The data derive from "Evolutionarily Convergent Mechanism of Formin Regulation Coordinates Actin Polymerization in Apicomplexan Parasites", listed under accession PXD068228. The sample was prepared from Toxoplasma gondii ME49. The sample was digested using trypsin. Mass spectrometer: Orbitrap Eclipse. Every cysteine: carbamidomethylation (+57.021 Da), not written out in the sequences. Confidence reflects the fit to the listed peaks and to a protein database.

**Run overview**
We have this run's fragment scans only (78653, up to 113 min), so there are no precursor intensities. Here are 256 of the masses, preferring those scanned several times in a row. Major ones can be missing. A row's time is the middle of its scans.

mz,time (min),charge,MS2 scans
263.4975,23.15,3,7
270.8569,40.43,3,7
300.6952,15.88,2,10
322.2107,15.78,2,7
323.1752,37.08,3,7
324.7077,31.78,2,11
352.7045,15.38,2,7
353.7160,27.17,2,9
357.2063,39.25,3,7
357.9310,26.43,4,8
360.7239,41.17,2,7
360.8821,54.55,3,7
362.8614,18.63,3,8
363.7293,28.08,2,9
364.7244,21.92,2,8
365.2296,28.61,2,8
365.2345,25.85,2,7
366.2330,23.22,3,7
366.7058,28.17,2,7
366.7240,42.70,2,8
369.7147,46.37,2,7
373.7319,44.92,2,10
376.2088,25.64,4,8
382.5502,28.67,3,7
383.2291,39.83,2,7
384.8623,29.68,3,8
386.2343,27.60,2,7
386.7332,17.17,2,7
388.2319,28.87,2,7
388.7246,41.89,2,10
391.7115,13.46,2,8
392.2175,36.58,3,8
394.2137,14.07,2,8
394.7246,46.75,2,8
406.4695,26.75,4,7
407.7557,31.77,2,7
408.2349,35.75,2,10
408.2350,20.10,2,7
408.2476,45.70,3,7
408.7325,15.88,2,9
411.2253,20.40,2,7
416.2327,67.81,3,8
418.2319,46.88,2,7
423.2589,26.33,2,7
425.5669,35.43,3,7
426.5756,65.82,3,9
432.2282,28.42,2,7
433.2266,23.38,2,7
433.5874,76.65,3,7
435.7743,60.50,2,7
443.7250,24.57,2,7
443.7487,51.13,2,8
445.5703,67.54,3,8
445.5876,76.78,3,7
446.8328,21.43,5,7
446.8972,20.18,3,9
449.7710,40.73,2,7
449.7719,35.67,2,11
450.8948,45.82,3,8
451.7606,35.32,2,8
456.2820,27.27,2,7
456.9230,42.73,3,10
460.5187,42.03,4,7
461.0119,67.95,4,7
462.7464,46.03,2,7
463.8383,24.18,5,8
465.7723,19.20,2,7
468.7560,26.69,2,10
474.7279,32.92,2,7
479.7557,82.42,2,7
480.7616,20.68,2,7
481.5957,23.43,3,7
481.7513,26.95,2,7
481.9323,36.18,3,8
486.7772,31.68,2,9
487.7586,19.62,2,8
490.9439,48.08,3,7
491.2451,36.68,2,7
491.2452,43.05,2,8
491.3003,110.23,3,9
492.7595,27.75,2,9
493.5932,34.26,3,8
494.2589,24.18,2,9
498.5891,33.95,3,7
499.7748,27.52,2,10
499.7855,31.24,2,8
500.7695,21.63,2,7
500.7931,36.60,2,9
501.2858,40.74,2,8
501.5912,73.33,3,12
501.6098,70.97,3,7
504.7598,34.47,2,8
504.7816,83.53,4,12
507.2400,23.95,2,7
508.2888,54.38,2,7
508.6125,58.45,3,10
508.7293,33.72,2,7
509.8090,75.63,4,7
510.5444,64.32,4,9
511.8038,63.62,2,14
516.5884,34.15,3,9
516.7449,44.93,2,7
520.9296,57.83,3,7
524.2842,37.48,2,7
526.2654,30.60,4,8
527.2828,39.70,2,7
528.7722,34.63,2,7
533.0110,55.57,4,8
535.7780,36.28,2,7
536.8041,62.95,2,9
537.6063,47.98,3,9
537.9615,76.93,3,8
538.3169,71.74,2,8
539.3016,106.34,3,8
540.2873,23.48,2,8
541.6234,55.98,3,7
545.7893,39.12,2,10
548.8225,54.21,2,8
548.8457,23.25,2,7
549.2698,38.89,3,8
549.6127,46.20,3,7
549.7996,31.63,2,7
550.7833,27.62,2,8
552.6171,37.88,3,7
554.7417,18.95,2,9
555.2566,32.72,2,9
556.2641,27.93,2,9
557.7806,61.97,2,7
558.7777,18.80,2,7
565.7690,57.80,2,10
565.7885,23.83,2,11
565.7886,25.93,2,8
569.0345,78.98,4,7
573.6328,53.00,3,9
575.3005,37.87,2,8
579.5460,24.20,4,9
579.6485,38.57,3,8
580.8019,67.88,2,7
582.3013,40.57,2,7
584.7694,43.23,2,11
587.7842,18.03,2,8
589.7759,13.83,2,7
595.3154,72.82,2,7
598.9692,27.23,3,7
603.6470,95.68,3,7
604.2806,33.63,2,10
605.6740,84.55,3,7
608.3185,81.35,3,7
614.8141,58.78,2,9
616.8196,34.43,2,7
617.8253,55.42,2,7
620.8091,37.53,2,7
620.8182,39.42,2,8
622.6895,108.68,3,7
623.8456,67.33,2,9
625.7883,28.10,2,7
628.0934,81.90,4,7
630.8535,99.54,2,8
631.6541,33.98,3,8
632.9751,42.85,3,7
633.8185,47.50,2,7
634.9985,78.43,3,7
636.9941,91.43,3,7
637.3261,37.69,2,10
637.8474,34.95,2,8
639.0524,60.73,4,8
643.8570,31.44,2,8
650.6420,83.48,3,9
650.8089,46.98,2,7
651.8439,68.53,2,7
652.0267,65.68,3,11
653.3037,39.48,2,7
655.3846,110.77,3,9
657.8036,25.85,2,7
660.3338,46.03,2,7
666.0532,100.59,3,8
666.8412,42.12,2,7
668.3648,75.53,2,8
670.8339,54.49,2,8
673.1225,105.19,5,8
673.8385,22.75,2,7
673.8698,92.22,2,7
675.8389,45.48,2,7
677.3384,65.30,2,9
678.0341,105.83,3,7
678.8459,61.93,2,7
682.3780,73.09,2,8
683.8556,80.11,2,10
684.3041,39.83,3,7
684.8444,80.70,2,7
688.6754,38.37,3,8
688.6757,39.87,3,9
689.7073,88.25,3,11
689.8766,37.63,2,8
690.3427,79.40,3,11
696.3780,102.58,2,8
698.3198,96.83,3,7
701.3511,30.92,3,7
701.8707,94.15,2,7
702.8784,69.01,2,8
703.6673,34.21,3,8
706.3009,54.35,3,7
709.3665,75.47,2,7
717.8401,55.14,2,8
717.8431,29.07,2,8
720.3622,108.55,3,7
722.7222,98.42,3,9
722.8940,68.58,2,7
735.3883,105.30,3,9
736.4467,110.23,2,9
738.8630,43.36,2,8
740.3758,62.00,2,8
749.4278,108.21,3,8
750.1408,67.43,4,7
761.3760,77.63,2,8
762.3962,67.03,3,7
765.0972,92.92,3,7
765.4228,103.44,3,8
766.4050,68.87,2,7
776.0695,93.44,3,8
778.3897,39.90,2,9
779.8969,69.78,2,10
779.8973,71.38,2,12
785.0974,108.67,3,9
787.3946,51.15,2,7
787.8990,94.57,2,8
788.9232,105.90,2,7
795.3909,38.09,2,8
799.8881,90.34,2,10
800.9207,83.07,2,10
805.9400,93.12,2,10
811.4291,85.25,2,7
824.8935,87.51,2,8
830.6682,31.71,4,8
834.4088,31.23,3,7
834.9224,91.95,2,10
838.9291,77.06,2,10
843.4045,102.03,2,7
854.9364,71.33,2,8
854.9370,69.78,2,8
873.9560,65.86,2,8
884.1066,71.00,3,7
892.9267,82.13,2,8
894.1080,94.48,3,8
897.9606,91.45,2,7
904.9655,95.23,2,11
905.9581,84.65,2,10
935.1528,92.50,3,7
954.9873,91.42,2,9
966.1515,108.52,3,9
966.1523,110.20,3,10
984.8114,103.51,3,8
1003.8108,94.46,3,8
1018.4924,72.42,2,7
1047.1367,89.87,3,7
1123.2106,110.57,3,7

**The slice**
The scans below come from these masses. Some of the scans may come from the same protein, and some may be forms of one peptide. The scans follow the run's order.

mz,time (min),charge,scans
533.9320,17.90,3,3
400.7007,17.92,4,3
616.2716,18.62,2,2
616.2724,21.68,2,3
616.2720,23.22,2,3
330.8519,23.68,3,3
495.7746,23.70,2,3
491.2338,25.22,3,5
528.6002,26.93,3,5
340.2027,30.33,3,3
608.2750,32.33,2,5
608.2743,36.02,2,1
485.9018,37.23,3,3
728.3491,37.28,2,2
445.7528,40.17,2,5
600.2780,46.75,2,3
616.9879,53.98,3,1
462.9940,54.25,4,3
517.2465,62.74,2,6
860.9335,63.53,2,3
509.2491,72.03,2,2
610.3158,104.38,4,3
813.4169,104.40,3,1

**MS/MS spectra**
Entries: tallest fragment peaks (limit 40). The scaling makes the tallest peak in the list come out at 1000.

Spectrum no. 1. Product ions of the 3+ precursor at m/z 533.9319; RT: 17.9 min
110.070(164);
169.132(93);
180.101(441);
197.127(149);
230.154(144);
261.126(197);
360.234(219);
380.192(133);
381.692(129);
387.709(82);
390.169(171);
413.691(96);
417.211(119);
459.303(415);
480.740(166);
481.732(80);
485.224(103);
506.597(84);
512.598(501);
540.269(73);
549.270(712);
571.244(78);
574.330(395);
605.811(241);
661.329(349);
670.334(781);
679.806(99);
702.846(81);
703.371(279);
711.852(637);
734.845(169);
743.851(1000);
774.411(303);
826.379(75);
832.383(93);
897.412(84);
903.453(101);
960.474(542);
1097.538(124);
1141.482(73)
Assigned peaks: [(110.070, "immonium H"), (197.127, "b2-CH4SO"), (230.154, "y4(2+)"), (261.126, "b2"), (360.234, "y3"), (380.192, "internal ELH"), (387.709, "y7(2+)"), (390.169, "b3"), (413.691, "b7(2+)"), (459.303, "y4"), (480.740, "y9(2+)"), (512.598, "precursor-CH4SO(3+)"), (540.269, "y10-H2O(2+)"), (549.270, "y10(2+)"), (571.244, "b10(2+)"), (574.330, "y5"), (605.811, "y11(2+)"), (661.329, "y12-H2O(2+)"), (670.334, "y12(2+)"), (703.371, "y6"), (711.852, "y13-CH4SO(2+)"), (734.845, "y13-H2O(2+)"), (743.851, "y13(2+)"), (774.411, "y7"), (826.379, "b7"), (897.412, "b8"), (903.453, "y8"), (960.474, "y9"), (1097.538, "y10"), (1141.482, "b10")]
Rank 1: LM[+15.9949]ELHGEAEDVGRK
Confidence: high, 99%
Could also be: none in contention
Protein: Small ribosomal subunit protein eS1 (RPS3A, A0A125YZM9)

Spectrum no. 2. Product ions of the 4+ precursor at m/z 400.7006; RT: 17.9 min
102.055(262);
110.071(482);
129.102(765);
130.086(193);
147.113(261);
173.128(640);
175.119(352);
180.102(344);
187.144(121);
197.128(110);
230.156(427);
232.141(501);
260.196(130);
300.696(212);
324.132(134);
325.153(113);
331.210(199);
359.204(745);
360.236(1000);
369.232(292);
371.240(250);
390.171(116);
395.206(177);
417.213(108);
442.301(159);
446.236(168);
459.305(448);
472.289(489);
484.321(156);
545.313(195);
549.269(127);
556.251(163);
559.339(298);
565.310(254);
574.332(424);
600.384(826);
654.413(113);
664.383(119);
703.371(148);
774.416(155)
The same neutral mass as scan 1, in a different charge state and at about the same time. The peaks in common include scan 1's b3, y3, y4, y4(2+), y5, y6, y7 and y10(2+).
Assigned peaks: [(102.055, "immonium E"), (110.071, "immonium H"), (129.102, "y1-H2O"), (130.086, "y1-NH3"), (147.113, "y1"), (197.128, "b2-CH4SO"), (230.156, "y4(2+)"), (324.132, "internal HGE"), (360.236, "y3"), (390.171, "b3"), (459.305, "y4"), (549.269, "y10(2+)"), (574.332, "y5"), (703.371, "y6"), (774.416, "y7")]
Rank 1: LM[+15.9949]ELHGEAEDVGRK
Confidence: high, 99%
Could also be: none in contention
Protein: Small ribosomal subunit protein eS1 (RPS3A, A0A125YZM9)

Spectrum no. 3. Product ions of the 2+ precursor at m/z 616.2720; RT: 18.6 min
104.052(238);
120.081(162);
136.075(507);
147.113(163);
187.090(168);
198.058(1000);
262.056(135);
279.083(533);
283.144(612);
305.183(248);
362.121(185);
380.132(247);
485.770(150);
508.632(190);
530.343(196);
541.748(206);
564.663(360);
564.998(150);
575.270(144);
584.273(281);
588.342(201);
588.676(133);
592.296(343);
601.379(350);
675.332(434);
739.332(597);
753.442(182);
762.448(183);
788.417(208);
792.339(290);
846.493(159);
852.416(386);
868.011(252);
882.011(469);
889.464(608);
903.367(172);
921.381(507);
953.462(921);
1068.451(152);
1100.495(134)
Assigned peaks: [(104.052, "immonium M"), (147.113, "y1"), (279.083, "b2"), (305.183, "y3"), (362.121, "b3-H2O"), (380.132, "b3"), (541.748, "y10-H2O(2+)"), (575.270, "y6-NH3"), (584.273, "precursor-CH4SO(2+)"), (592.296, "y6"), (675.332, "y7-CH4SO"), (739.332, "y7"), (788.417, "y8-CH4SO"), (852.416, "y8"), (889.464, "y9-CH4SO"), (953.462, "y9"), (1100.495, "y10")]
Rank 1: MM[+15.9949]TIM[+15.9949]SAEASK
Confidence: fairly high, 95%
Could also be: none in contention
Protein: Small ribosomal subunit protein eS1 (RPS3A, A0A125YZM9)

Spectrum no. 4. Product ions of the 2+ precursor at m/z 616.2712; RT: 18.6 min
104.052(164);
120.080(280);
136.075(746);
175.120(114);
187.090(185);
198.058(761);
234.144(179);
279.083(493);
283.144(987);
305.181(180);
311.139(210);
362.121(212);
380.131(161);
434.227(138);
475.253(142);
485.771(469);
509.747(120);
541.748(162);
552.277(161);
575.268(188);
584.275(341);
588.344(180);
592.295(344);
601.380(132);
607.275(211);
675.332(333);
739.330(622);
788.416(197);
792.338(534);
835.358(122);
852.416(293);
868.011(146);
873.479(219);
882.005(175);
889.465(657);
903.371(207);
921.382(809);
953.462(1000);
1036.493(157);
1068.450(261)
The same precursor as scan 3 and at about the same time. A modification may sit on another residue here, which would move the fragments between the two sites. Recurring here: that scan's b2, b3, y3, y6, y7, y8 and y9.
Assigned peaks: [(104.052, "immonium M"), (234.144, "y2"), (279.083, "b2"), (305.181, "y3"), (362.121, "b3-H2O"), (380.131, "b3"), (434.227, "y4"), (575.268, "y6-NH3"), (584.275, "precursor-CH4SO(2+)"), (592.295, "y6"), (675.332, "y7-CH4SO"), (739.330, "y7"), (788.416, "y8-CH4SO"), (852.416, "y8"), (889.465, "y9-CH4SO"), (953.462, "y9")]
Rank 1: M[+15.9949]MTIM[+15.9949]SAEASK
Confidence: low, 55%
Could also be: MM[+15.9949]TIM[+15.9949]SAEASK, low, 45%
Localization is not certain.
Protein: Small ribosomal subunit protein eS1 (RPS3A, A0A125YZM9)
Likely co-fragmented peptide: YFESDDAQEK, charge 2, m/z 616.26; its peaks: b2 311.139, y4 475.253, y7 792.338, y8 921.382, y9 1068.450

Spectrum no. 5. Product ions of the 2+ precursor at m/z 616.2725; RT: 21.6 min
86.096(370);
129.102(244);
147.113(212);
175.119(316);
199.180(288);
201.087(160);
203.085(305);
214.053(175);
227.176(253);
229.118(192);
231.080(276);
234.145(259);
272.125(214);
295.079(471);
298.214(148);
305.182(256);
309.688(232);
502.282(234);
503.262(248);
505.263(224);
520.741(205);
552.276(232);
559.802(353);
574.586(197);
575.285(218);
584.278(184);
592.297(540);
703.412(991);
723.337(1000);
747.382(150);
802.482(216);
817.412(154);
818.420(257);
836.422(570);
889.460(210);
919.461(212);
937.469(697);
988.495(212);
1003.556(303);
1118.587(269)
The same precursor as scan 3, but 3 min later. A modification may sit on another residue here, which would move the fragments between the two sites. Recurring here: scan 3's y1, y3 and y6.
Assigned peaks: [(86.096, "immonium L/I"), (129.102, "y1-H2O"), (147.113, "y1"), (201.087, "internal AE"), (231.080, "b2-CH4SO"), (234.145, "y2"), (272.125, "internal AEA"), (295.079, "b2"), (305.182, "y3"), (505.263, "y5"), (584.278, "precursor-CH4SO(2+)"), (592.297, "y6"), (723.337, "y7"), (836.422, "y8"), (919.461, "y9-H2O"), (937.469, "y9")]
Rank 1: M[+15.9949]M[+15.9949]TIMSAEASK
Confidence: high, 99%
Could also be: none in contention
Protein: Small ribosomal subunit protein eS1 (RPS3A, A0A125YZM9)
Likely co-fragmented peptide: IDSNVGETLRK, charge 2, m/z 616.34; its peaks: b2 229.118, y6 703.412, y7 802.482, y9 1003.556, y10 1118.587

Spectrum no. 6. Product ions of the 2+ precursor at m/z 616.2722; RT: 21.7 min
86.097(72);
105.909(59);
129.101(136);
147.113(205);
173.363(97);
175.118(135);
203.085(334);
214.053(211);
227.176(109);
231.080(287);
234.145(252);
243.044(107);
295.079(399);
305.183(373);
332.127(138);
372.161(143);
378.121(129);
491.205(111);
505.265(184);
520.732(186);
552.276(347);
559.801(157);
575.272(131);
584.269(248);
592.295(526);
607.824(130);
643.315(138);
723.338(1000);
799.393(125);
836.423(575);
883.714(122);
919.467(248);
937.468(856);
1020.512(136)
The same precursor as scan 3, but 3 min later. A modification may sit on another residue here, which would move the fragments between the two sites. Shared peaks include that scan's y1, y3 and y6.
Assigned peaks: [(86.097, "immonium L/I"), (129.101, "y1-H2O"), (147.113, "y1"), (231.080, "b2-CH4SO"), (234.145, "y2"), (295.079, "b2"), (305.183, "y3"), (332.127, "b3-CH4SO"), (378.121, "b3-H2O"), (491.205, "b4-H2O"), (505.265, "y5"), (575.272, "y6-NH3"), (592.295, "y6"), (723.338, "y7"), (836.423, "y8"), (919.467, "y9-H2O"), (937.468, "y9"), (1020.512, "y10-CH4SO")]
Rank 1: M[+15.9949]M[+15.9949]TIMSAEASK
Confidence: high, 99%
Could also be: none in contention
Protein: Small ribosomal subunit protein eS1 (RPS3A, A0A125YZM9)

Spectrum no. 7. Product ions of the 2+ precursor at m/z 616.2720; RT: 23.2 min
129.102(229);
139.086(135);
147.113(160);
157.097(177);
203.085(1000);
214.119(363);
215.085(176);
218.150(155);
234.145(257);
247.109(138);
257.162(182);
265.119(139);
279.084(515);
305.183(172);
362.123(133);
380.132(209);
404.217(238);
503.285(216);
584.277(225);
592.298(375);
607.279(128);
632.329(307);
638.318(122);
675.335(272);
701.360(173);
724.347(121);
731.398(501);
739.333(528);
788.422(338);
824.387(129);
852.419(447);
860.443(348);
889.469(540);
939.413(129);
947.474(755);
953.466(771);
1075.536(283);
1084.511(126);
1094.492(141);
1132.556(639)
Same precursor as scan 3, but 5 min later. A modification may sit on another residue here, which would move the fragments between the two sites. Shared peaks include scan 3's b2, b3, y1, y3, y6, y7, y8 and y9.
Assigned peaks: [(129.102, "y1-H2O"), (147.113, "y1"), (215.085, "b2-CH4SO"), (234.145, "y2"), (279.084, "b2"), (305.183, "y3"), (362.123, "b3-H2O"), (380.132, "b3"), (584.277, "precursor-CH4SO(2+)"), (592.298, "y6"), (675.335, "y7-CH4SO"), (739.333, "y7"), (788.422, "y8-CH4SO"), (852.419, "y8"), (889.469, "y9-CH4SO"), (953.466, "y9"), (1084.511, "y10")]
Rank 1: M[+15.9949]MTIM[+15.9949]SAEASK
Confidence: fairly high, 85%
Could also be: MM[+15.9949]TIM[+15.9949]SAEASK, very low, 15%
Localization is not certain.
Protein: Small ribosomal subunit protein eS1 (RPS3A, A0A125YZM9)
Likely co-fragmented peptide: VGGASEVEVGEAK, charge 2, m/z 616.31; its peaks: b2 157.097, b3 214.119, y2 218.150, y4 404.217, y5 503.285, y6 632.329, y7 731.398, y8 860.443, y9 947.474, y11 1075.536, y12 1132.556

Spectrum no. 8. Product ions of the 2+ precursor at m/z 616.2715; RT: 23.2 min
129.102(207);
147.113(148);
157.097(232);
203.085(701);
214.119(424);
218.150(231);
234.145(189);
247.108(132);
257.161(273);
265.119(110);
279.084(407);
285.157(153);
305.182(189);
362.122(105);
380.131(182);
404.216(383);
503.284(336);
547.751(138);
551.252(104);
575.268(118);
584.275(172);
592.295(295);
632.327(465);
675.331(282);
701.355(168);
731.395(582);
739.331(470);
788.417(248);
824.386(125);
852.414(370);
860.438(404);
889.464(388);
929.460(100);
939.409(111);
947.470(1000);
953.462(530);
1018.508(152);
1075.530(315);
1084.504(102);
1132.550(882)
Same precursor as scan 3, but 5 min later. A modification may sit on another residue here, which would move the fragments between the two sites. The peaks in common include scan 3's b2, b3, y1, y3, y6, y7, y8 and y9.
Assigned peaks: [(129.102, "y1-H2O"), (147.113, "y1"), (234.145, "y2"), (279.084, "b2"), (305.182, "y3"), (362.122, "b3-H2O"), (380.131, "b3"), (575.268, "y6-NH3"), (584.275, "precursor-CH4SO(2+)"), (592.295, "y6"), (675.331, "y7-CH4SO"), (739.331, "y7"), (788.417, "y8-CH4SO"), (852.414, "y8"), (889.464, "y9-CH4SO"), (953.462, "y9"), (1084.504, "y10")]
Rank 1: M[+15.9949]MTIM[+15.9949]SAEASK
Confidence: fairly high, 85%
Could also be: MM[+15.9949]TIM[+15.9949]SAEASK, very low, 10%
Localization is not certain.
Protein: Small ribosomal subunit protein eS1 (RPS3A, A0A125YZM9)
Likely co-fragmented peptide: VGGASEVEVGEAK, charge 2, m/z 616.31; its peaks: b2 157.097, b3 214.119, y2 218.150, b4 285.157, y4 404.216, y5 503.284, y6 632.327, y7 731.395, y8 860.438, y9 947.470, y10 1018.508, y11 1075.530, y12 1132.550

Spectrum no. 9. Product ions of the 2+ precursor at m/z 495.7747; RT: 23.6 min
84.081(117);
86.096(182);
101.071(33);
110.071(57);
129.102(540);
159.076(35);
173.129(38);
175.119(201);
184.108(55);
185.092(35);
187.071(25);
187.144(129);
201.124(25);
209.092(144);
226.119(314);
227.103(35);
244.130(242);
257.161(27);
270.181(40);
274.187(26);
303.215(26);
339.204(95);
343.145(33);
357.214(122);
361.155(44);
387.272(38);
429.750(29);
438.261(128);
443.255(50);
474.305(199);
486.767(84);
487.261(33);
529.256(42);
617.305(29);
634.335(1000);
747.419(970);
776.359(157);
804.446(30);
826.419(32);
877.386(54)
Assigned peaks: [(84.081, "immonium K-NH3"), (86.096, "immonium L/I"), (173.129, "internal SL-CO"), (175.119, "y1"), (201.124, "internal SL"), (226.119, "b2-H2O"), (227.103, "b2-NH3"), (244.130, "b2"), (257.161, "y2-NH3"), (274.187, "y2"), (339.204, "b3-H2O"), (343.145, "internal ICS-H2O"), (357.214, "b3"), (361.155, "internal ICS"), (387.272, "y3"), (429.750, "y7-NH3(2+)"), (438.261, "y7(2+)"), (474.305, "y4"), (486.767, "precursor-H2O(2+)"), (487.261, "precursor-NH3(2+)"), (617.305, "y5-NH3"), (634.335, "y5"), (747.419, "y6")]
Rank 1: DKICSLVR
Confidence: high, 99%
Could also be: none in contention
Protein: Small ribosomal subunit protein eS1 (RPS3A, A0A125YZM9)

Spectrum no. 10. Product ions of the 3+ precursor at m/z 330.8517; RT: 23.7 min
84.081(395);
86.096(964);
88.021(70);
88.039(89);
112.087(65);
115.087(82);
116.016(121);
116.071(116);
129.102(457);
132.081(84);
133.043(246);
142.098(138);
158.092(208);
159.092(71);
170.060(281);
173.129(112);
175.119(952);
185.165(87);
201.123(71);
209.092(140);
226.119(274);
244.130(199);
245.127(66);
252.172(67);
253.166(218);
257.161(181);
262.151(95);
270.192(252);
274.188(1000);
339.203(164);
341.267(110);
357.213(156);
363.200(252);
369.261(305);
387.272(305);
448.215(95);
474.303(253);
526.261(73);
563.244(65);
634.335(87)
Same neutral mass as scan 9, in a different charge state and at about the same time. Shared peaks include scan 9's b2, b3, y1, y2, y3, y4 and y5.
Assigned peaks: [(84.081, "immonium K-NH3"), (86.096, "immonium L/I"), (88.039, "a1"), (112.087, "immonium R-NH3"), (133.043, "immonium C(cam)"), (158.092, "y1-NH3"), (173.129, "internal SL-CO"), (175.119, "y1"), (201.123, "internal SL"), (226.119, "b2-H2O"), (244.130, "b2"), (257.161, "y2-NH3"), (274.188, "y2"), (339.203, "b3-H2O"), (357.213, "b3"), (369.261, "y3-H2O"), (387.272, "y3"), (474.303, "y4"), (634.335, "y5")]
Rank 1: DKICSLVR
Confidence: high, 99%
Could also be: none in contention
Protein: Small ribosomal subunit protein eS1 (RPS3A, A0A125YZM9)

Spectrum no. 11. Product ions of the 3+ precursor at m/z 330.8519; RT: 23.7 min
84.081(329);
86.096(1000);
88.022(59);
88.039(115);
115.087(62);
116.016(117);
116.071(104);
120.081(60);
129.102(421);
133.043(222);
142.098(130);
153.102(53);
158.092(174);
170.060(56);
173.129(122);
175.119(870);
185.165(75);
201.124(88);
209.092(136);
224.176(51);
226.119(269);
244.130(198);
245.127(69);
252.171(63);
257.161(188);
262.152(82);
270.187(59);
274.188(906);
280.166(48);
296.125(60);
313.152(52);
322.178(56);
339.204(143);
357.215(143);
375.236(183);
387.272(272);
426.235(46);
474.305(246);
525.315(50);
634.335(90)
The same precursor as scan 10 and at about the same time. Recurring here: scan 10's b2, b3, y1, y2, y3, y4 and y5.
Assigned peaks: [(84.081, "immonium K-NH3"), (86.096, "immonium L/I"), (88.039, "a1"), (133.043, "immonium C(cam)"), (158.092, "y1-NH3"), (173.129, "internal SL-CO"), (175.119, "y1"), (201.124, "internal SL"), (226.119, "b2-H2O"), (244.130, "b2"), (257.161, "y2-NH3"), (274.188, "y2"), (339.204, "b3-H2O"), (357.215, "b3"), (387.272, "y3"), (474.305, "y4"), (634.335, "y5")]
Rank 1: DKICSLVR
Confidence: high, 99%
Could also be: none in contention
Protein: Small ribosomal subunit protein eS1 (RPS3A, A0A125YZM9)

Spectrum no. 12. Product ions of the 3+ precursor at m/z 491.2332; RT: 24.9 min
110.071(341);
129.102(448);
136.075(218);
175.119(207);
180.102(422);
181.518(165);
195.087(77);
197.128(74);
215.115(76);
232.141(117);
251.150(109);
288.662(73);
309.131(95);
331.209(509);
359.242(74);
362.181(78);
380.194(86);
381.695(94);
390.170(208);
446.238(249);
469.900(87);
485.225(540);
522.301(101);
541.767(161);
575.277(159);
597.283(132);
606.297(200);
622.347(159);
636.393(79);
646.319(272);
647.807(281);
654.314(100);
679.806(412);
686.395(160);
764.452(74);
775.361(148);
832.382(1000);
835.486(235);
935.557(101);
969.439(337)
Against scan 2, the neutral mass is about 128.10 Da lighter. Shared peaks include that scan's b3. Shifted by that mass: scan 2's y3 to 232.141 (y2 here), y4 to 331.209 (y3 here), y5 to 446.238 (y4 here), y6 to 575.277 (y5 here), y7 to 646.319 (y6 here).
Assigned peaks: [(110.071, "immonium H"), (175.119, "y1"), (195.087, "internal HG"), (197.128, "b2-CH4SO"), (215.115, "y2-NH3"), (232.141, "y2"), (251.150, "internal LH"), (331.209, "y3"), (362.181, "internal ELH-H2O"), (380.194, "internal ELH"), (390.170, "b3"), (446.238, "y4"), (469.900, "precursor-CH4SO(3+)"), (485.225, "y9(2+)"), (541.767, "y10(2+)"), (575.277, "y5"), (597.283, "y11-H2O(2+)"), (646.319, "y6"), (647.807, "y12-CH4SO(2+)"), (679.806, "y12(2+)"), (775.361, "y7"), (832.382, "y8"), (969.439, "y9")]
Rank 1: LM[+15.9949]ELHGEAEDVGR
Confidence: high, 99%
Could also be: none in contention
Protein: Small ribosomal subunit protein eS1 (RPS3A, A0A125YZM9)

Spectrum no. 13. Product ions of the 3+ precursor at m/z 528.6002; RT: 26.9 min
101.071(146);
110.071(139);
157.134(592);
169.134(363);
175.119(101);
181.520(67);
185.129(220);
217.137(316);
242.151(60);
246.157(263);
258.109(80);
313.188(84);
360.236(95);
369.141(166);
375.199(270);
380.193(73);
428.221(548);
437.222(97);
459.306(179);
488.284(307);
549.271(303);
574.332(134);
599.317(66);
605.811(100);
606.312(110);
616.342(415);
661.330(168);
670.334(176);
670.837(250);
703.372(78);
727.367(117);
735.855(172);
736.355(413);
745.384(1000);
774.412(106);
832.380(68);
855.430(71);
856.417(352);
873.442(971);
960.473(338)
Against scan 2, this peptide measures about 15.99 Da lighter. Recurring here: scan 2's y3, y4, y5, y6, y7 and y10(2+).
Assigned peaks: [(110.071, "immonium H"), (217.137, "a2"), (258.109, "internal GEA"), (360.236, "y3"), (380.193, "internal ELH"), (459.306, "y4"), (549.271, "y10(2+)"), (574.332, "y5"), (605.811, "y11(2+)"), (606.312, "b5-H2O"), (661.330, "y12-H2O(2+)"), (670.334, "y12(2+)"), (670.837, "y12(2+) iso1"), (703.372, "y6"), (735.855, "y13(2+)"), (774.412, "y7"), (960.473, "y9")]
Rank 1: LMELHGEAEDVGRK
Confidence: high, 99%
Could also be: none in contention
Protein: Small ribosomal subunit protein eS1 (RPS3A, A0A125YZM9)
Likely co-fragmented peptide: ALQEQLEAR, charge 2, m/z 529.29; its peaks: y1 175.119, b2 185.129, y2 246.157, b3 313.188, y3 375.199, y4 488.284, y5 616.342, y6 745.384, y7 873.442

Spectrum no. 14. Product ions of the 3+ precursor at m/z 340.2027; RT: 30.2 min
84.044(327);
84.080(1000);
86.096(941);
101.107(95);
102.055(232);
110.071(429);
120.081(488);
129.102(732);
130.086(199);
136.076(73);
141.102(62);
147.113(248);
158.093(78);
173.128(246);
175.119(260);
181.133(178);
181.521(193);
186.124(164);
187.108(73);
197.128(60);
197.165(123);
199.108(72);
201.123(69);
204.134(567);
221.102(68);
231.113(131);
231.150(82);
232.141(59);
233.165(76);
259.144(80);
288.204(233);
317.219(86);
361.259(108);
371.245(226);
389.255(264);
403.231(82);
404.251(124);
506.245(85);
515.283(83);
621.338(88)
Assigned peaks: [(84.044, "immonium E-H2O"), (84.080, "immonium K-NH3"), (86.096, "immonium L/I"), (101.107, "a1"), (102.055, "immonium E"), (120.081, "immonium F"), (129.102, "y1-H2O"), (130.086, "y1-NH3"), (147.113, "y1"), (173.128, "internal SI-CO"), (186.124, "b3-H2O(2+)"), (187.108, "y2-NH3"), (201.123, "internal SI"), (204.134, "y2"), (259.144, "b2-NH3"), (317.219, "y3"), (361.259, "a3"), (371.245, "b3-H2O"), (389.255, "b3"), (404.251, "y4"), (515.283, "y5-H2O")]
Rank 1: KFIPESIGK
Confidence: high, 99%
Could also be: none in contention
Protein: Small ribosomal subunit protein eS1 (RPS3A, A0A125YZM9)

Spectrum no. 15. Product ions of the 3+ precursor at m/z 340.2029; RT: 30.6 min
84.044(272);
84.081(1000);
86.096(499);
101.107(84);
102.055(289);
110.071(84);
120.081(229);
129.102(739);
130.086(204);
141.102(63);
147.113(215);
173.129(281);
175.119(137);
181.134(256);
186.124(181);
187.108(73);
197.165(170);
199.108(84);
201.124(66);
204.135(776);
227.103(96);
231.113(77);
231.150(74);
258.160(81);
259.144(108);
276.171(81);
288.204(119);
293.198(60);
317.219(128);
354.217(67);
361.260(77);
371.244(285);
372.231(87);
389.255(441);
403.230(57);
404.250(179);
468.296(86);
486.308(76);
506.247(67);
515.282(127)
Same precursor as scan 14 and at about the same time. Shared peaks include scan 14's b3, y1, y2, y3 and y4.
Assigned peaks: [(84.044, "immonium E-H2O"), (84.081, "immonium K-NH3"), (86.096, "immonium L/I"), (101.107, "a1"), (102.055, "immonium E"), (120.081, "immonium F"), (129.102, "y1-H2O"), (130.086, "y1-NH3"), (147.113, "y1"), (173.129, "internal SI-CO"), (186.124, "b3-H2O(2+)"), (187.108, "y2-NH3"), (199.108, "internal PE-CO"), (201.124, "internal SI"), (204.135, "y2"), (227.103, "internal PE"), (258.160, "b2-H2O"), (259.144, "b2-NH3"), (276.171, "b2"), (317.219, "y3"), (361.260, "a3"), (371.244, "b3-H2O"), (372.231, "b3-NH3"), (389.255, "b3"), (404.250, "y4"), (468.296, "b4-H2O"), (486.308, "b4"), (515.282, "y5-H2O")]
Rank 1: KFIPESIGK
Confidence: high, 99%
Could also be: none in contention
Protein: Small ribosomal subunit protein eS1 (RPS3A, A0A125YZM9)

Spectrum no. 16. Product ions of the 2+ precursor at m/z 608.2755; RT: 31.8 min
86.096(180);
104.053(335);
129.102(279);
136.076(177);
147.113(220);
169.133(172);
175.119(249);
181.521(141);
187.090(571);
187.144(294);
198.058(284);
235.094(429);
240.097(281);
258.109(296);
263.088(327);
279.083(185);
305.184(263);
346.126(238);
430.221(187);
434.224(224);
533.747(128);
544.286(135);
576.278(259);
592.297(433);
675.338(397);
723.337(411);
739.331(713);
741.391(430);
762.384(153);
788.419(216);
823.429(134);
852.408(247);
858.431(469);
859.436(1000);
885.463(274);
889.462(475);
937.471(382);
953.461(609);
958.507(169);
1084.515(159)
Against scan 8, this peptide measures about 15.99 Da lighter. The peaks in common include that scan's y1, y3, y6, y7, y8, y9 and y10. Shifted by that mass: scan 8's b2 to 263.088.
Assigned peaks: [(86.096, "immonium L/I"), (104.053, "immonium M"), (129.102, "y1-H2O"), (147.113, "y1"), (235.094, "a2"), (263.088, "b2"), (305.184, "y3"), (346.126, "b3-H2O"), (434.224, "y4"), (533.747, "y10-H2O(2+)"), (576.278, "precursor-CH4SO(2+)"), (592.297, "y6"), (739.331, "y7"), (788.419, "y8-CH4SO"), (852.408, "y8"), (889.462, "y9-CH4SO"), (953.461, "y9"), (1084.515, "y10")]
Rank 1: MMTIM[+15.9949]SAEASK
Confidence: high, 99%
Could also be: none in contention
Protein: Small ribosomal subunit protein eS1 (RPS3A, A0A125YZM9)

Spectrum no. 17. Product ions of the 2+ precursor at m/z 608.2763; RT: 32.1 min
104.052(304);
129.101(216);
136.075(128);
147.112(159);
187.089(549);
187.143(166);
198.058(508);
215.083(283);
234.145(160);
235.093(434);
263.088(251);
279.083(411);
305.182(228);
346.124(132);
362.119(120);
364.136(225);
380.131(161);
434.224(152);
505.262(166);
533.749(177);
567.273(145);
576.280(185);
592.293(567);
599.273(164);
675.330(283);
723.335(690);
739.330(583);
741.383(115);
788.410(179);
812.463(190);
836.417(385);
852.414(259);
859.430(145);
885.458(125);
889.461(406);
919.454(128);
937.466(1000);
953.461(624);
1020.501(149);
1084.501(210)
Same precursor as scan 16 and at about the same time. A modification may sit on another residue here, which would move the fragments between the two sites. Shared peaks include scan 16's y1, y3, y4, y6 and y10.
Assigned peaks: [(104.052, "immonium M"), (129.101, "y1-H2O"), (147.112, "y1"), (215.083, "b2-CH4SO"), (234.145, "y2"), (279.083, "b2"), (305.182, "y3"), (362.119, "b3-H2O"), (380.131, "b3"), (434.224, "y4"), (505.262, "y5"), (533.749, "y10-H2O(2+)"), (592.293, "y6"), (599.273, "precursor-H2O(2+)"), (723.335, "y7"), (836.417, "y8"), (919.454, "y9-H2O"), (937.466, "y9"), (1020.501, "y10-CH4SO"), (1084.501, "y10")]
Rank 1: MM[+15.9949]TIMSAEASK
Confidence: fairly high, 85%
Could also be: M[+15.9949]MTIMSAEASK, very low, 10%; MMTIM[+15.9949]SAEASK, very low, 5%
Localization is not certain.
Protein: Small ribosomal subunit protein eS1 (RPS3A, A0A125YZM9)

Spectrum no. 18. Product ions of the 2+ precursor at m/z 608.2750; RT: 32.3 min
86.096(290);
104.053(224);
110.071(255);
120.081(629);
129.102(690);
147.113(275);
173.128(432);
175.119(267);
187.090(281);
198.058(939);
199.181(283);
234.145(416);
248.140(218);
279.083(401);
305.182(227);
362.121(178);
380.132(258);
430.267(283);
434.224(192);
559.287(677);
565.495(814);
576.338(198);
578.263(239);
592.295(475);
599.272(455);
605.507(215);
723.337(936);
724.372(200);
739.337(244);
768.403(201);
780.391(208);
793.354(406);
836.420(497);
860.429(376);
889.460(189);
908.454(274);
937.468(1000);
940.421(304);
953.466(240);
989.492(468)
The same precursor as scan 16. A modification may sit on another residue here, which would move the fragments between the two sites. Recurring here: scan 16's y1, y3, y4 and y6.
Assigned peaks: [(86.096, "immonium L/I"), (104.053, "immonium M"), (129.102, "y1-H2O"), (147.113, "y1"), (234.145, "y2"), (279.083, "b2"), (305.182, "y3"), (362.121, "b3-H2O"), (380.132, "b3"), (434.224, "y4"), (592.295, "y6"), (599.272, "precursor-H2O(2+)"), (723.337, "y7"), (836.420, "y8"), (937.468, "y9")]
Rank 1: M[+15.9949]MTIMSAEASK
Confidence: low, 55%
Could also be: MM[+15.9949]TIMSAEASK, low, 45%
Localization is not certain.
Protein: Small ribosomal subunit protein eS1 (RPS3A, A0A125YZM9)

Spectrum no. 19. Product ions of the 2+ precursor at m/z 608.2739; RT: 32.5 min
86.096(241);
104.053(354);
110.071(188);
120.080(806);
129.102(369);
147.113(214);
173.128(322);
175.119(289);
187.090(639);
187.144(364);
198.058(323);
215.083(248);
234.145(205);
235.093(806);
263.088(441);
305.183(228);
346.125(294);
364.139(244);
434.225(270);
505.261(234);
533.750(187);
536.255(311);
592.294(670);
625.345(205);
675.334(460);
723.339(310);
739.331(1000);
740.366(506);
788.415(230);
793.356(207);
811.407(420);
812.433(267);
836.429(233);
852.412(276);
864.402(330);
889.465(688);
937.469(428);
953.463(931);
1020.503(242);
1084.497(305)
The same precursor as scan 16. Recurring here: that scan's y1, y3, y4, y6, y7, y8, y9 and y10.
Assigned peaks: [(86.096, "immonium L/I"), (104.053, "immonium M"), (129.102, "y1-H2O"), (147.113, "y1"), (234.145, "y2"), (235.093, "a2"), (263.088, "b2"), (305.183, "y3"), (346.125, "b3-H2O"), (364.139, "b3"), (434.225, "y4"), (505.261, "y5"), (533.750, "y10-H2O(2+)"), (592.294, "y6"), (675.334, "y7-CH4SO"), (739.331, "y7"), (788.415, "y8-CH4SO"), (852.412, "y8"), (889.465, "y9-CH4SO"), (953.463, "y9"), (1020.503, "y10-CH4SO"), (1084.497, "y10")]
Rank 1: MMTIM[+15.9949]SAEASK
Confidence: high, 99%
Could also be: none in contention
Protein: Small ribosomal subunit protein eS1 (RPS3A, A0A125YZM9)
Likely co-fragmented peptide: NQTHAPSGAFADELHAR, charge 3, m/z 607.96; its peaks: y1 175.119, y5 625.345, y6 740.366, b8 793.356, y7 811.407, b9 864.402

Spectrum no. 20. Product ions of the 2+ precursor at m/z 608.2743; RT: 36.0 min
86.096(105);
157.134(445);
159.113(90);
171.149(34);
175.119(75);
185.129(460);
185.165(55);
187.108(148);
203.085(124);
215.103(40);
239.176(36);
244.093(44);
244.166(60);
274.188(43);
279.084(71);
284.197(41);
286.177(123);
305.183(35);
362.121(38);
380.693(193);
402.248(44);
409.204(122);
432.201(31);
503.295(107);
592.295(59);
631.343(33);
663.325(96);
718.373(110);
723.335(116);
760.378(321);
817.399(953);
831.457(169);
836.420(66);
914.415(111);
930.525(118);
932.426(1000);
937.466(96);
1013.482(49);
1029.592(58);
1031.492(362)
The same precursor as scan 17, but 4 min later. A modification may sit on another residue here, which would move the fragments between the two sites. Recurring here: scan 17's b2, y3, y6, y7, y8 and y9.
Assigned peaks: [(86.096, "immonium L/I"), (279.084, "b2"), (305.183, "y3"), (362.121, "b3-H2O"), (592.295, "y6"), (723.335, "y7"), (836.420, "y8"), (937.466, "y9")]
Rank 1: M[+15.9949]MTIMSAEASK
Confidence: low, 60%
Could also be: MM[+15.9949]TIMSAEASK, very low, 30%
Localization is not certain.
Protein: Small ribosomal subunit protein eS1 (RPS3A, A0A125YZM9)

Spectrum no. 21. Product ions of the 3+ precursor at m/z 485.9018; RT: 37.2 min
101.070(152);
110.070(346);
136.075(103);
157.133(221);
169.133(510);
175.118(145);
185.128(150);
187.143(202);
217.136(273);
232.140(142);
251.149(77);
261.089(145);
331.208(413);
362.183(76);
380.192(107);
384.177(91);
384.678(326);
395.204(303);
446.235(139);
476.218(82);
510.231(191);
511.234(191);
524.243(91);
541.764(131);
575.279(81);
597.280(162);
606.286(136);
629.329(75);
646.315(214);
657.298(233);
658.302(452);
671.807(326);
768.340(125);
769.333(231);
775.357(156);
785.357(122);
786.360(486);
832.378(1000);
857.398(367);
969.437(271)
Against scan 12, the neutral mass is about 15.99 Da lighter. Shared peaks include scan 12's y3, y4, y5, y6, y7, y8, y9 and y10(2+). Moved by the same mass, divided by the ion's charge: scan 12's y12(2+) to 671.807.
Assigned peaks: [(110.070, "immonium H"), (175.118, "y1"), (217.136, "a2"), (232.140, "y2"), (251.149, "internal LH"), (261.089, "internal ME"), (331.208, "y3"), (362.183, "internal ELH-H2O"), (380.192, "internal ELH"), (446.235, "y4"), (476.218, "y9-H2O(2+)"), (511.234, "internal MELH"), (541.764, "y10(2+)"), (575.279, "y5"), (597.280, "y11-H2O(2+)"), (606.286, "y11(2+)"), (646.315, "y6"), (671.807, "y12(2+)"), (775.357, "y7"), (832.378, "y8"), (969.437, "y9")]
Rank 1: LMELHGEAEDVGR
Confidence: high, 99%
Could also be: none in contention
Protein: Small ribosomal subunit protein eS1 (RPS3A, A0A125YZM9)

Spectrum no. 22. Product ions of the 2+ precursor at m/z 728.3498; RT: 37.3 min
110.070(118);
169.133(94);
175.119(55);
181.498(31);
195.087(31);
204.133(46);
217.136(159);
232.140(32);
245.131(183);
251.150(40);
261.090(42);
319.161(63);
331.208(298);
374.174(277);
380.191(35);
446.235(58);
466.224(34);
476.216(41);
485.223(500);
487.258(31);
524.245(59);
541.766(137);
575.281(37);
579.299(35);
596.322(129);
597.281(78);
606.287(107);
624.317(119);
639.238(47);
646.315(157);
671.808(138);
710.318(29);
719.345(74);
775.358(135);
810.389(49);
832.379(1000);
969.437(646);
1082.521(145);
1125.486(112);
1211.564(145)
Same neutral mass as scan 21, in a different charge state and at about the same time. The peaks in common include scan 21's y5, y6, y7, y8, y9, y10(2+), y11(2+) and y12(2+).
Assigned peaks: [(110.070, "immonium H"), (175.119, "y1"), (195.087, "internal HG"), (217.136, "a2"), (232.140, "y2"), (245.131, "b2"), (251.150, "internal LH"), (261.090, "internal ME"), (331.208, "y3"), (374.174, "b3"), (380.191, "internal ELH"), (446.235, "y4"), (476.216, "y9-H2O(2+)"), (485.223, "y9(2+)"), (487.258, "b4"), (541.766, "y10(2+)"), (575.281, "y5"), (596.322, "a5"), (597.281, "y11-H2O(2+)"), (606.287, "y11(2+)"), (624.317, "b5"), (646.315, "y6"), (671.808, "y12(2+)"), (719.345, "precursor-H2O(2+)"), (775.358, "y7"), (832.379, "y8"), (969.437, "y9"), (1082.521, "y10"), (1125.486, "b10"), (1211.564, "y11")]
Rank 1: LMELHGEAEDVGR
Confidence: high, 99%
Could also be: none in contention
Protein: Small ribosomal subunit protein eS1 (RPS3A, A0A125YZM9)

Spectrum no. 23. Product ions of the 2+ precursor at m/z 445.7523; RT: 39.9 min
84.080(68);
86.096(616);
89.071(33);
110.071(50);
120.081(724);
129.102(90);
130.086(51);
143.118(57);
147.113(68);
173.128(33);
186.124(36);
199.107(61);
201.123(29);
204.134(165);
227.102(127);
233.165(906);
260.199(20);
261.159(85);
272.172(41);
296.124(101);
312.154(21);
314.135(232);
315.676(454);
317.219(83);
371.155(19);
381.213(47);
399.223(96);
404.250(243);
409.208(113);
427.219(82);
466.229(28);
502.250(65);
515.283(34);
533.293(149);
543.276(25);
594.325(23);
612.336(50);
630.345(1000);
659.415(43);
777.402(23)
Relative to scan 14, the neutral mass is about 128.10 Da lighter. Recurring here: that scan's y1, y2, y3 and y4. Shifted by that mass: that scan's b3 to 261.159 (b2 here).
Assigned peaks: [(84.080, "immonium K-NH3"), (86.096, "immonium L/I"), (120.081, "immonium F"), (129.102, "y1-H2O"), (130.086, "y1-NH3"), (147.113, "y1"), (173.128, "internal SI-CO"), (186.124, "y2-H2O"), (199.107, "internal PE-CO"), (201.123, "internal SI"), (204.134, "y2"), (227.102, "internal PE"), (233.165, "a2"), (261.159, "b2"), (296.124, "internal PES-H2O"), (314.135, "internal PES"), (315.676, "y6(2+)"), (317.219, "y3"), (404.250, "y4"), (427.219, "internal IPES"), (515.283, "y5-H2O"), (533.293, "y5"), (612.336, "y6-H2O"), (630.345, "y6")]
Rank 1: FIPESIGK
Confidence: high, 99%
Could also be: none in contention
Protein: Small ribosomal subunit protein eS1 (RPS3A, A0A125YZM9)

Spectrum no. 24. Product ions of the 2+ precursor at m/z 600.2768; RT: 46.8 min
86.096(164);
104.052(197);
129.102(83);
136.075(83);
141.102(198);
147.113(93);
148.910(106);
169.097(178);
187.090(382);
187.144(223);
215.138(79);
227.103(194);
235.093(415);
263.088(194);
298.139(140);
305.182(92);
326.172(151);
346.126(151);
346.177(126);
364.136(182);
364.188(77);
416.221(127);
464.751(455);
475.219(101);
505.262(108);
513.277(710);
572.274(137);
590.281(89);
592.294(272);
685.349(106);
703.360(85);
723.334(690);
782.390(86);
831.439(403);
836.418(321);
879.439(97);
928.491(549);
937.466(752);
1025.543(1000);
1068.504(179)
Relative to scan 19, the neutral mass is about 15.99 Da lighter. The peaks in common include that scan's b2, b3, y1, y3, y5 and y6. Shifted by that mass: scan 19's y7 to 723.334, y8 to 836.418, y9 to 937.466, y10 to 1068.504.
Assigned peaks: [(86.096, "immonium L/I"), (104.052, "immonium M"), (129.102, "y1-H2O"), (147.113, "y1"), (187.144, "internal TI-CO"), (215.138, "internal TI"), (235.093, "a2"), (263.088, "b2"), (305.182, "y3"), (346.126, "b3-H2O"), (346.177, "internal MTI"), (364.136, "b3"), (505.262, "y5"), (592.294, "y6"), (723.334, "y7"), (836.418, "y8"), (937.466, "y9"), (1068.504, "y10")]
Rank 1: MMTIMSAEASK
Confidence: high, 99%
Could also be: none in contention
Protein: Small ribosomal subunit protein eS1 (RPS3A, A0A125YZM9)

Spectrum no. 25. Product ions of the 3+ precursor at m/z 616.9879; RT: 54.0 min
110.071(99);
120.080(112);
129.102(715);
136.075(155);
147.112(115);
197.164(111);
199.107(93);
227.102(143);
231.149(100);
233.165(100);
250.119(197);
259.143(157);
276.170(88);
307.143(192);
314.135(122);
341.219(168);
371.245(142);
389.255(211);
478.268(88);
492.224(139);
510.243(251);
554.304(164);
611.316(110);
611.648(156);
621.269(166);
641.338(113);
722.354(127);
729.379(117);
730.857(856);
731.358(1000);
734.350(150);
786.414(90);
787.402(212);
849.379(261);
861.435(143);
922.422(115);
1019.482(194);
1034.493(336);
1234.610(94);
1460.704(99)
Compared with scan 15, this peptide measures about 830.35 Da heavier. Recurring here: scan 15's b2, b3 and y1. Shifted by that mass: scan 15's y2 to 1034.493 (y9 here), y4 to 1234.610 (y11 here).
Assigned peaks: [(120.080, "immonium F"), (129.102, "y1-H2O"), (147.112, "y1"), (199.107, "internal PE-CO"), (227.102, "internal PE"), (259.143, "b2-NH3"), (276.170, "b2"), (307.143, "y2"), (314.135, "internal PES"), (371.245, "b3-H2O"), (389.255, "b3"), (492.224, "y4"), (611.316, "precursor-NH3(3+)"), (611.648, "precursor-NH3(3+) iso1"), (621.269, "y5"), (730.857, "y13(2+)"), (731.358, "y13(2+) iso1"), (734.350, "y6"), (787.402, "y14(2+)"), (849.379, "y7"), (1034.493, "y9"), (1234.610, "y11"), (1460.704, "y13")]
Rank 1: KFIPESIGKDIENACK
Confidence: high, 99%
Could also be: none in contention
Protein: Small ribosomal subunit protein eS1 (RPS3A, A0A125YZM9)

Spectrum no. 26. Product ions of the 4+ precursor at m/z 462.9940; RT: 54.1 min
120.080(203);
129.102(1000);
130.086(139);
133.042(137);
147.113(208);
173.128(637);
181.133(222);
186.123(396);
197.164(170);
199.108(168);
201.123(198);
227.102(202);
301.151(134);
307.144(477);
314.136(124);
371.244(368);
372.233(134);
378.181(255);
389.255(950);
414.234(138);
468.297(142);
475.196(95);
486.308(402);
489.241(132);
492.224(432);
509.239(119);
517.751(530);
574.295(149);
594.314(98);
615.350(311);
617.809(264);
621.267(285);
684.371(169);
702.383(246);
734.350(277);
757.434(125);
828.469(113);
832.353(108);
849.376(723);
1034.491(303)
Same neutral mass as scan 25, in a different charge state and at about the same time. The peaks in common include that scan's b3, y1, y2, y4, y5, y6, y7 and y9.
Assigned peaks: [(120.080, "immonium F"), (129.102, "y1-H2O"), (130.086, "y1-NH3"), (133.042, "immonium C(cam)"), (147.113, "y1"), (173.128, "internal SI-CO"), (186.123, "b3-H2O(2+)"), (199.108, "internal PE-CO"), (201.123, "internal SI"), (227.102, "internal PE"), (301.151, "internal GKD"), (307.144, "y2"), (314.136, "internal PES"), (371.244, "b3-H2O"), (378.181, "y3"), (389.255, "b3"), (414.234, "internal IGKD"), (468.297, "b4-H2O"), (475.196, "y4-NH3"), (486.308, "b4"), (489.241, "y8(2+)"), (492.224, "y4"), (509.239, "y9-NH3(2+)"), (517.751, "y9(2+)"), (574.295, "y10(2+)"), (615.350, "b5"), (617.809, "y11(2+)"), (621.267, "y5"), (684.371, "b6-H2O"), (702.383, "b6"), (734.350, "y6"), (832.353, "y7-NH3"), (849.376, "y7"), (1034.491, "y9")]
Rank 1: KFIPESIGKDIENACK
Confidence: high, 99%
Could also be: none in contention
Protein: Small ribosomal subunit protein eS1 (RPS3A, A0A125YZM9)

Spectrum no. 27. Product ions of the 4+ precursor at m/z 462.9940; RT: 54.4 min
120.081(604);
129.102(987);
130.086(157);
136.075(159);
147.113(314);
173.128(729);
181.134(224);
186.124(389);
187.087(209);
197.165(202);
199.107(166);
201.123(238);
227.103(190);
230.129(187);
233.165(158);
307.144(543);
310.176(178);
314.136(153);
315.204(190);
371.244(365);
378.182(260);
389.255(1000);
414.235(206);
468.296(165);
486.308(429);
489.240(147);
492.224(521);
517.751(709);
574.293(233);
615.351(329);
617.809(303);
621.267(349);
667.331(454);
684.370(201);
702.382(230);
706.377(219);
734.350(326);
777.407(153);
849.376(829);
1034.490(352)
The same precursor as scan 26 and at about the same time. The peaks in common include scan 26's y5, y6, y7, y8(2+), y9, y9(2+), y10(2+) and y11(2+).
Assigned peaks: [(120.081, "immonium F"), (129.102, "y1-H2O"), (130.086, "y1-NH3"), (147.113, "y1"), (173.128, "internal SI-CO"), (186.124, "b3-H2O(2+)"), (199.107, "internal PE-CO"), (201.123, "internal SI"), (227.103, "internal PE"), (307.144, "y2"), (314.136, "internal PES"), (371.244, "b3-H2O"), (378.182, "y3"), (389.255, "b3"), (414.235, "internal IGKD"), (468.296, "b4-H2O"), (486.308, "b4"), (489.240, "y8(2+)"), (492.224, "y4"), (517.751, "y9(2+)"), (574.293, "y10(2+)"), (615.351, "b5"), (617.809, "y11(2+)"), (621.267, "y5"), (684.370, "b6-H2O"), (702.382, "b6"), (734.350, "y6"), (849.376, "y7"), (1034.490, "y9")]
Rank 1: KFIPESIGKDIENACK
Confidence: high, 99%
Could also be: none in contention
Protein: Small ribosomal subunit protein eS1 (RPS3A, A0A125YZM9)

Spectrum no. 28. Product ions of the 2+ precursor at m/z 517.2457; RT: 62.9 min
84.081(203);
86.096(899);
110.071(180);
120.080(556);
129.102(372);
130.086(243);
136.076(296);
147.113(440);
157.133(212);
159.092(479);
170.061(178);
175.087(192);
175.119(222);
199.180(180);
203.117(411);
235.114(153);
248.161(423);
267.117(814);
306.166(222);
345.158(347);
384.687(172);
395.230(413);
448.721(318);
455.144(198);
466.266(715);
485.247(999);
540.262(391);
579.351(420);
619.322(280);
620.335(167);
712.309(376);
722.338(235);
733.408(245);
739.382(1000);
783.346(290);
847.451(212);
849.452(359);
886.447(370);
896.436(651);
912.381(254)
Assigned peaks: [(84.081, "immonium K-NH3"), (86.096, "immonium L/I"), (120.080, "immonium F"), (129.102, "y1-H2O"), (130.086, "y1-NH3"), (147.113, "y1"), (248.161, "y2"), (267.117, "a2"), (345.158, "internal CIA"), (395.230, "y3"), (455.144, "b3"), (466.266, "y4"), (485.247, "precursor-CH4SO(2+)"), (579.351, "y5"), (722.338, "b6-CH4SO"), (739.382, "y6"), (886.447, "y7")]
Rank 1: M[+15.9949]FCIAFTK
Confidence: high, 99%
Could also be: none in contention
Protein: Small ribosomal subunit protein eS1 (RPS3A, A0A125YZM9)

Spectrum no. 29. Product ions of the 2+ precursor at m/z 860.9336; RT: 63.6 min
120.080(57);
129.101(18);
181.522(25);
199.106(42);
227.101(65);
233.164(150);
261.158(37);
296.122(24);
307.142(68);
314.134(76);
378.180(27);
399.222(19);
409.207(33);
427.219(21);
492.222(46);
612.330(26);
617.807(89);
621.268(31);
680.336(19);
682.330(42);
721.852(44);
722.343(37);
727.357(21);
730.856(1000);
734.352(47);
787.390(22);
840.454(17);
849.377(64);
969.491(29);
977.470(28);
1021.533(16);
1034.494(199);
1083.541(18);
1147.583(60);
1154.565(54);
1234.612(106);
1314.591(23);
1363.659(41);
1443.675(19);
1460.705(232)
Relative to scan 25, this peptide measures about 128.09 Da lighter. Recurring here: scan 25's y5, y6, y7, y9, y11, y13, y13(2+) and y14(2+). Moved by the same mass: scan 25's b3 to 261.158 (b2 here).
Assigned peaks: [(120.080, "immonium F"), (129.101, "y1-H2O"), (199.106, "internal PE-CO"), (227.101, "internal PE"), (233.164, "a2"), (261.158, "b2"), (296.122, "internal PES-H2O"), (307.142, "y2"), (314.134, "internal PES"), (378.180, "y3"), (427.219, "internal IPES"), (492.222, "y4"), (617.807, "y11(2+)"), (621.268, "y5"), (682.330, "y12(2+)"), (721.852, "y13-H2O(2+)"), (722.343, "y13-NH3(2+)"), (730.856, "y13(2+)"), (734.352, "y6"), (787.390, "y14(2+)"), (849.377, "y7"), (969.491, "b9-H2O"), (977.470, "y8"), (1034.494, "y9"), (1147.583, "y10"), (1234.612, "y11"), (1363.659, "y12"), (1443.675, "y13-NH3"), (1460.705, "y13")]
Rank 1: FIPESIGKDIENACK
Confidence: high, 99%
Could also be: none in contention
Protein: Small ribosomal subunit protein eS1 (RPS3A, A0A125YZM9)

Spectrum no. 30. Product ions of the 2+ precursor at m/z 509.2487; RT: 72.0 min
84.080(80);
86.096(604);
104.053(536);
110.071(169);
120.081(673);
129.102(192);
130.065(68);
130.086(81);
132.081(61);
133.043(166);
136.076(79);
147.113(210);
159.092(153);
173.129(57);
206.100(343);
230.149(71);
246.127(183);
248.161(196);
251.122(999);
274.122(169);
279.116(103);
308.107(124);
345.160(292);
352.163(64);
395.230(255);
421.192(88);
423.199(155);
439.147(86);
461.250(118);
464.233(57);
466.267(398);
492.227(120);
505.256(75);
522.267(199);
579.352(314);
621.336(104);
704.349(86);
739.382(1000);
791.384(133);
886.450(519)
Against scan 28, this peptide measures about 15.99 Da lighter. Recurring here: scan 28's y1, y2, y3, y4, y5, y6 and y7. Shifted by that mass: that scan's b3 to 439.147.
Assigned peaks: [(84.080, "immonium K-NH3"), (86.096, "immonium L/I"), (104.053, "immonium M"), (120.081, "immonium F"), (129.102, "y1-H2O"), (130.086, "y1-NH3"), (133.043, "immonium C(cam)"), (147.113, "y1"), (230.149, "y2-H2O"), (246.127, "internal CI-CO"), (248.161, "y2"), (251.122, "a2"), (274.122, "internal CI"), (279.116, "b2"), (308.107, "internal FC"), (345.160, "internal CIA"), (395.230, "y3"), (421.192, "internal FCI"), (439.147, "b3"), (466.267, "y4"), (492.227, "internal FCIA"), (579.352, "y5"), (739.382, "y6"), (886.450, "y7")]
Rank 1: MFCIAFTK
Confidence: high, 99%
Could also be: none in contention
Protein: Small ribosomal subunit protein eS1 (RPS3A, A0A125YZM9)
Likely co-fragmented peptide: VDHAVVISGWGWAK, charge 3, m/z 508.94; its peaks: b3 352.163, b4 423.199, y4 461.250, b5 522.267, b6 621.336, y6 704.349, y7 791.384

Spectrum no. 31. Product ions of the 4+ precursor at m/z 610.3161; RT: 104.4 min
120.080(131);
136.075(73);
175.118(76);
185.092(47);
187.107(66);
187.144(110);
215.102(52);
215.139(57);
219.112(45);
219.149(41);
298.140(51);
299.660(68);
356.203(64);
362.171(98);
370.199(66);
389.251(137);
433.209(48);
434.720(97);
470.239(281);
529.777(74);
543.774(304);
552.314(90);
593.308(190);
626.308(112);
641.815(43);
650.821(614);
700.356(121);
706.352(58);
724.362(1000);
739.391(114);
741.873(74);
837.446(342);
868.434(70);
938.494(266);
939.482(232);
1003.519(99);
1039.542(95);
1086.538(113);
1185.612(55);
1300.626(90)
Assigned peaks: [(120.080, "immonium F"), (136.075, "immonium Y"), (175.118, "y1"), (187.107, "internal VD-CO"), (187.144, "internal TL-CO"), (215.102, "internal VD"), (215.139, "internal TL"), (219.112, "internal AF"), (362.171, "internal FVD"), (370.199, "b6(2+)"), (389.251, "y3"), (433.209, "internal AFVD"), (434.720, "b7(2+)"), (470.239, "b8(2+)"), (543.774, "b9(2+)"), (552.314, "y4"), (593.308, "b10(2+)"), (626.308, "b5"), (641.815, "b11-H2O(2+)"), (650.821, "b11(2+)"), (700.356, "b12(2+)"), (706.352, "y6-H2O"), (724.362, "y6"), (739.391, "b6"), (741.873, "b13-H2O(2+)"), (837.446, "y7"), (868.434, "b7"), (938.494, "y8"), (1039.542, "y9"), (1086.538, "b9"), (1185.612, "b10"), (1300.626, "b11")]
Rank 1: KCHSLIEAFVDVTTLDGYTLR
Confidence: high, 99%
Could also be: none in contention
Protein: Small ribosomal subunit protein eS1 (RPS3A, A0A125YZM9)

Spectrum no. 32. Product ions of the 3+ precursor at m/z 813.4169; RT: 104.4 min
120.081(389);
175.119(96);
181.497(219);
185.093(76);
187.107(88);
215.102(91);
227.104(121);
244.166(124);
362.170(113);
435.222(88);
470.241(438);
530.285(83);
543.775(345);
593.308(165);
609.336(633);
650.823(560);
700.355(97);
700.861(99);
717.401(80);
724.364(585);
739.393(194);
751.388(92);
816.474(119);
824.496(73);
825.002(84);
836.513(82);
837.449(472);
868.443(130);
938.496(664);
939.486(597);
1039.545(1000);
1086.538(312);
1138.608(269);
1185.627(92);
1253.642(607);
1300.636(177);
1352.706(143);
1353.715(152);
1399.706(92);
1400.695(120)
The same neutral mass as scan 31, at another charge and at about the same time. The peaks in common include scan 31's b11, b11(2+), b12(2+), y1, y6, y7, y8 and y9.
Assigned peaks: [(120.081, "immonium F"), (175.119, "y1"), (187.107, "internal VD-CO"), (215.102, "internal VD"), (362.170, "internal FVD"), (435.222, "internal GYTL"), (470.241, "b8(2+)"), (543.775, "b9(2+)"), (593.308, "b10(2+)"), (609.336, "y5"), (650.823, "b11(2+)"), (700.355, "b12(2+)"), (700.861, "b12(2+) iso1"), (724.364, "y6"), (739.393, "b6"), (837.449, "y7"), (868.443, "b7"), (938.496, "y8"), (1039.545, "y9"), (1086.538, "b9"), (1138.608, "y10"), (1253.642, "y11"), (1300.636, "b11"), (1352.706, "y12"), (1353.715, "y12 iso1"), (1399.706, "b12")]
Rank 1: KCHSLIEAFVDVTTLDGYTLR
Confidence: high, 99%
Could also be: none in contention
Protein: Small ribosomal subunit protein eS1 (RPS3A, A0A125YZM9)

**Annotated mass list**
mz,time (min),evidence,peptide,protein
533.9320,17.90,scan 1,LM[+15.9949]ELHGEAEDVGRK,RPS3A
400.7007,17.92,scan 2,LM[+15.9949]ELHGEAEDVGRK,RPS3A
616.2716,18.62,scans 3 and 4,MM[+15.9949]TIM[+15.9949]SAEASK,RPS3A
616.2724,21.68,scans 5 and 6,M[+15.9949]M[+15.9949]TIMSAEASK,RPS3A
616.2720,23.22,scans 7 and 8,M[+15.9949]MTIM[+15.9949]SAEASK (site uncertain),RPS3A
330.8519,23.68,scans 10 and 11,DKICSLVR,RPS3A
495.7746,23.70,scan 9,DKICSLVR,RPS3A
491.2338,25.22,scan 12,LM[+15.9949]ELHGEAEDVGR,RPS3A
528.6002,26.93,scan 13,LMELHGEAEDVGRK,RPS3A
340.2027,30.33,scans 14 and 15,KFIPESIGK,RPS3A
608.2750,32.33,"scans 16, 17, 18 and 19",MMTIM[+15.9949]SAEASK,RPS3A
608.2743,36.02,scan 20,M[+15.9949]MTIMSAEASK (site uncertain),RPS3A
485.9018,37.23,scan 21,LMELHGEAEDVGR,RPS3A
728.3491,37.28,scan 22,LMELHGEAEDVGR,RPS3A
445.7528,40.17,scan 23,FIPESIGK,RPS3A
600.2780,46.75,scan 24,MMTIMSAEASK,RPS3A
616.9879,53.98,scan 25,KFIPESIGKDIENACK,RPS3A
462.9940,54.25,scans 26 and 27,KFIPESIGKDIENACK,RPS3A
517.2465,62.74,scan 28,M[+15.9949]FCIAFTK,RPS3A
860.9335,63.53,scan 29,FIPESIGKDIENACK,RPS3A
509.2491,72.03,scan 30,MFCIAFTK,RPS3A
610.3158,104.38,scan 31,KCHSLIEAFVDVTTLDGYTLR,RPS3A
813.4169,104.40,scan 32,KCHSLIEAFVDVTTLDGYTLR,RPS3A

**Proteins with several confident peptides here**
- Scans 1, 2, 3, 4, 5, 6, 7, 8, 9, 10, 11, 12, 13, 14, 15, 16, 17, 18, 19, 20, 21, 22, 23, 24, 25, 26, 27, 28, 29, 30, 31 and 32: 10 peptides of Small ribosomal subunit protein eS1 (RPS3A, A0A125YZM9). These scans cover residues 108-144, 168-178, 187-202 and 228-241 of its 259 residues.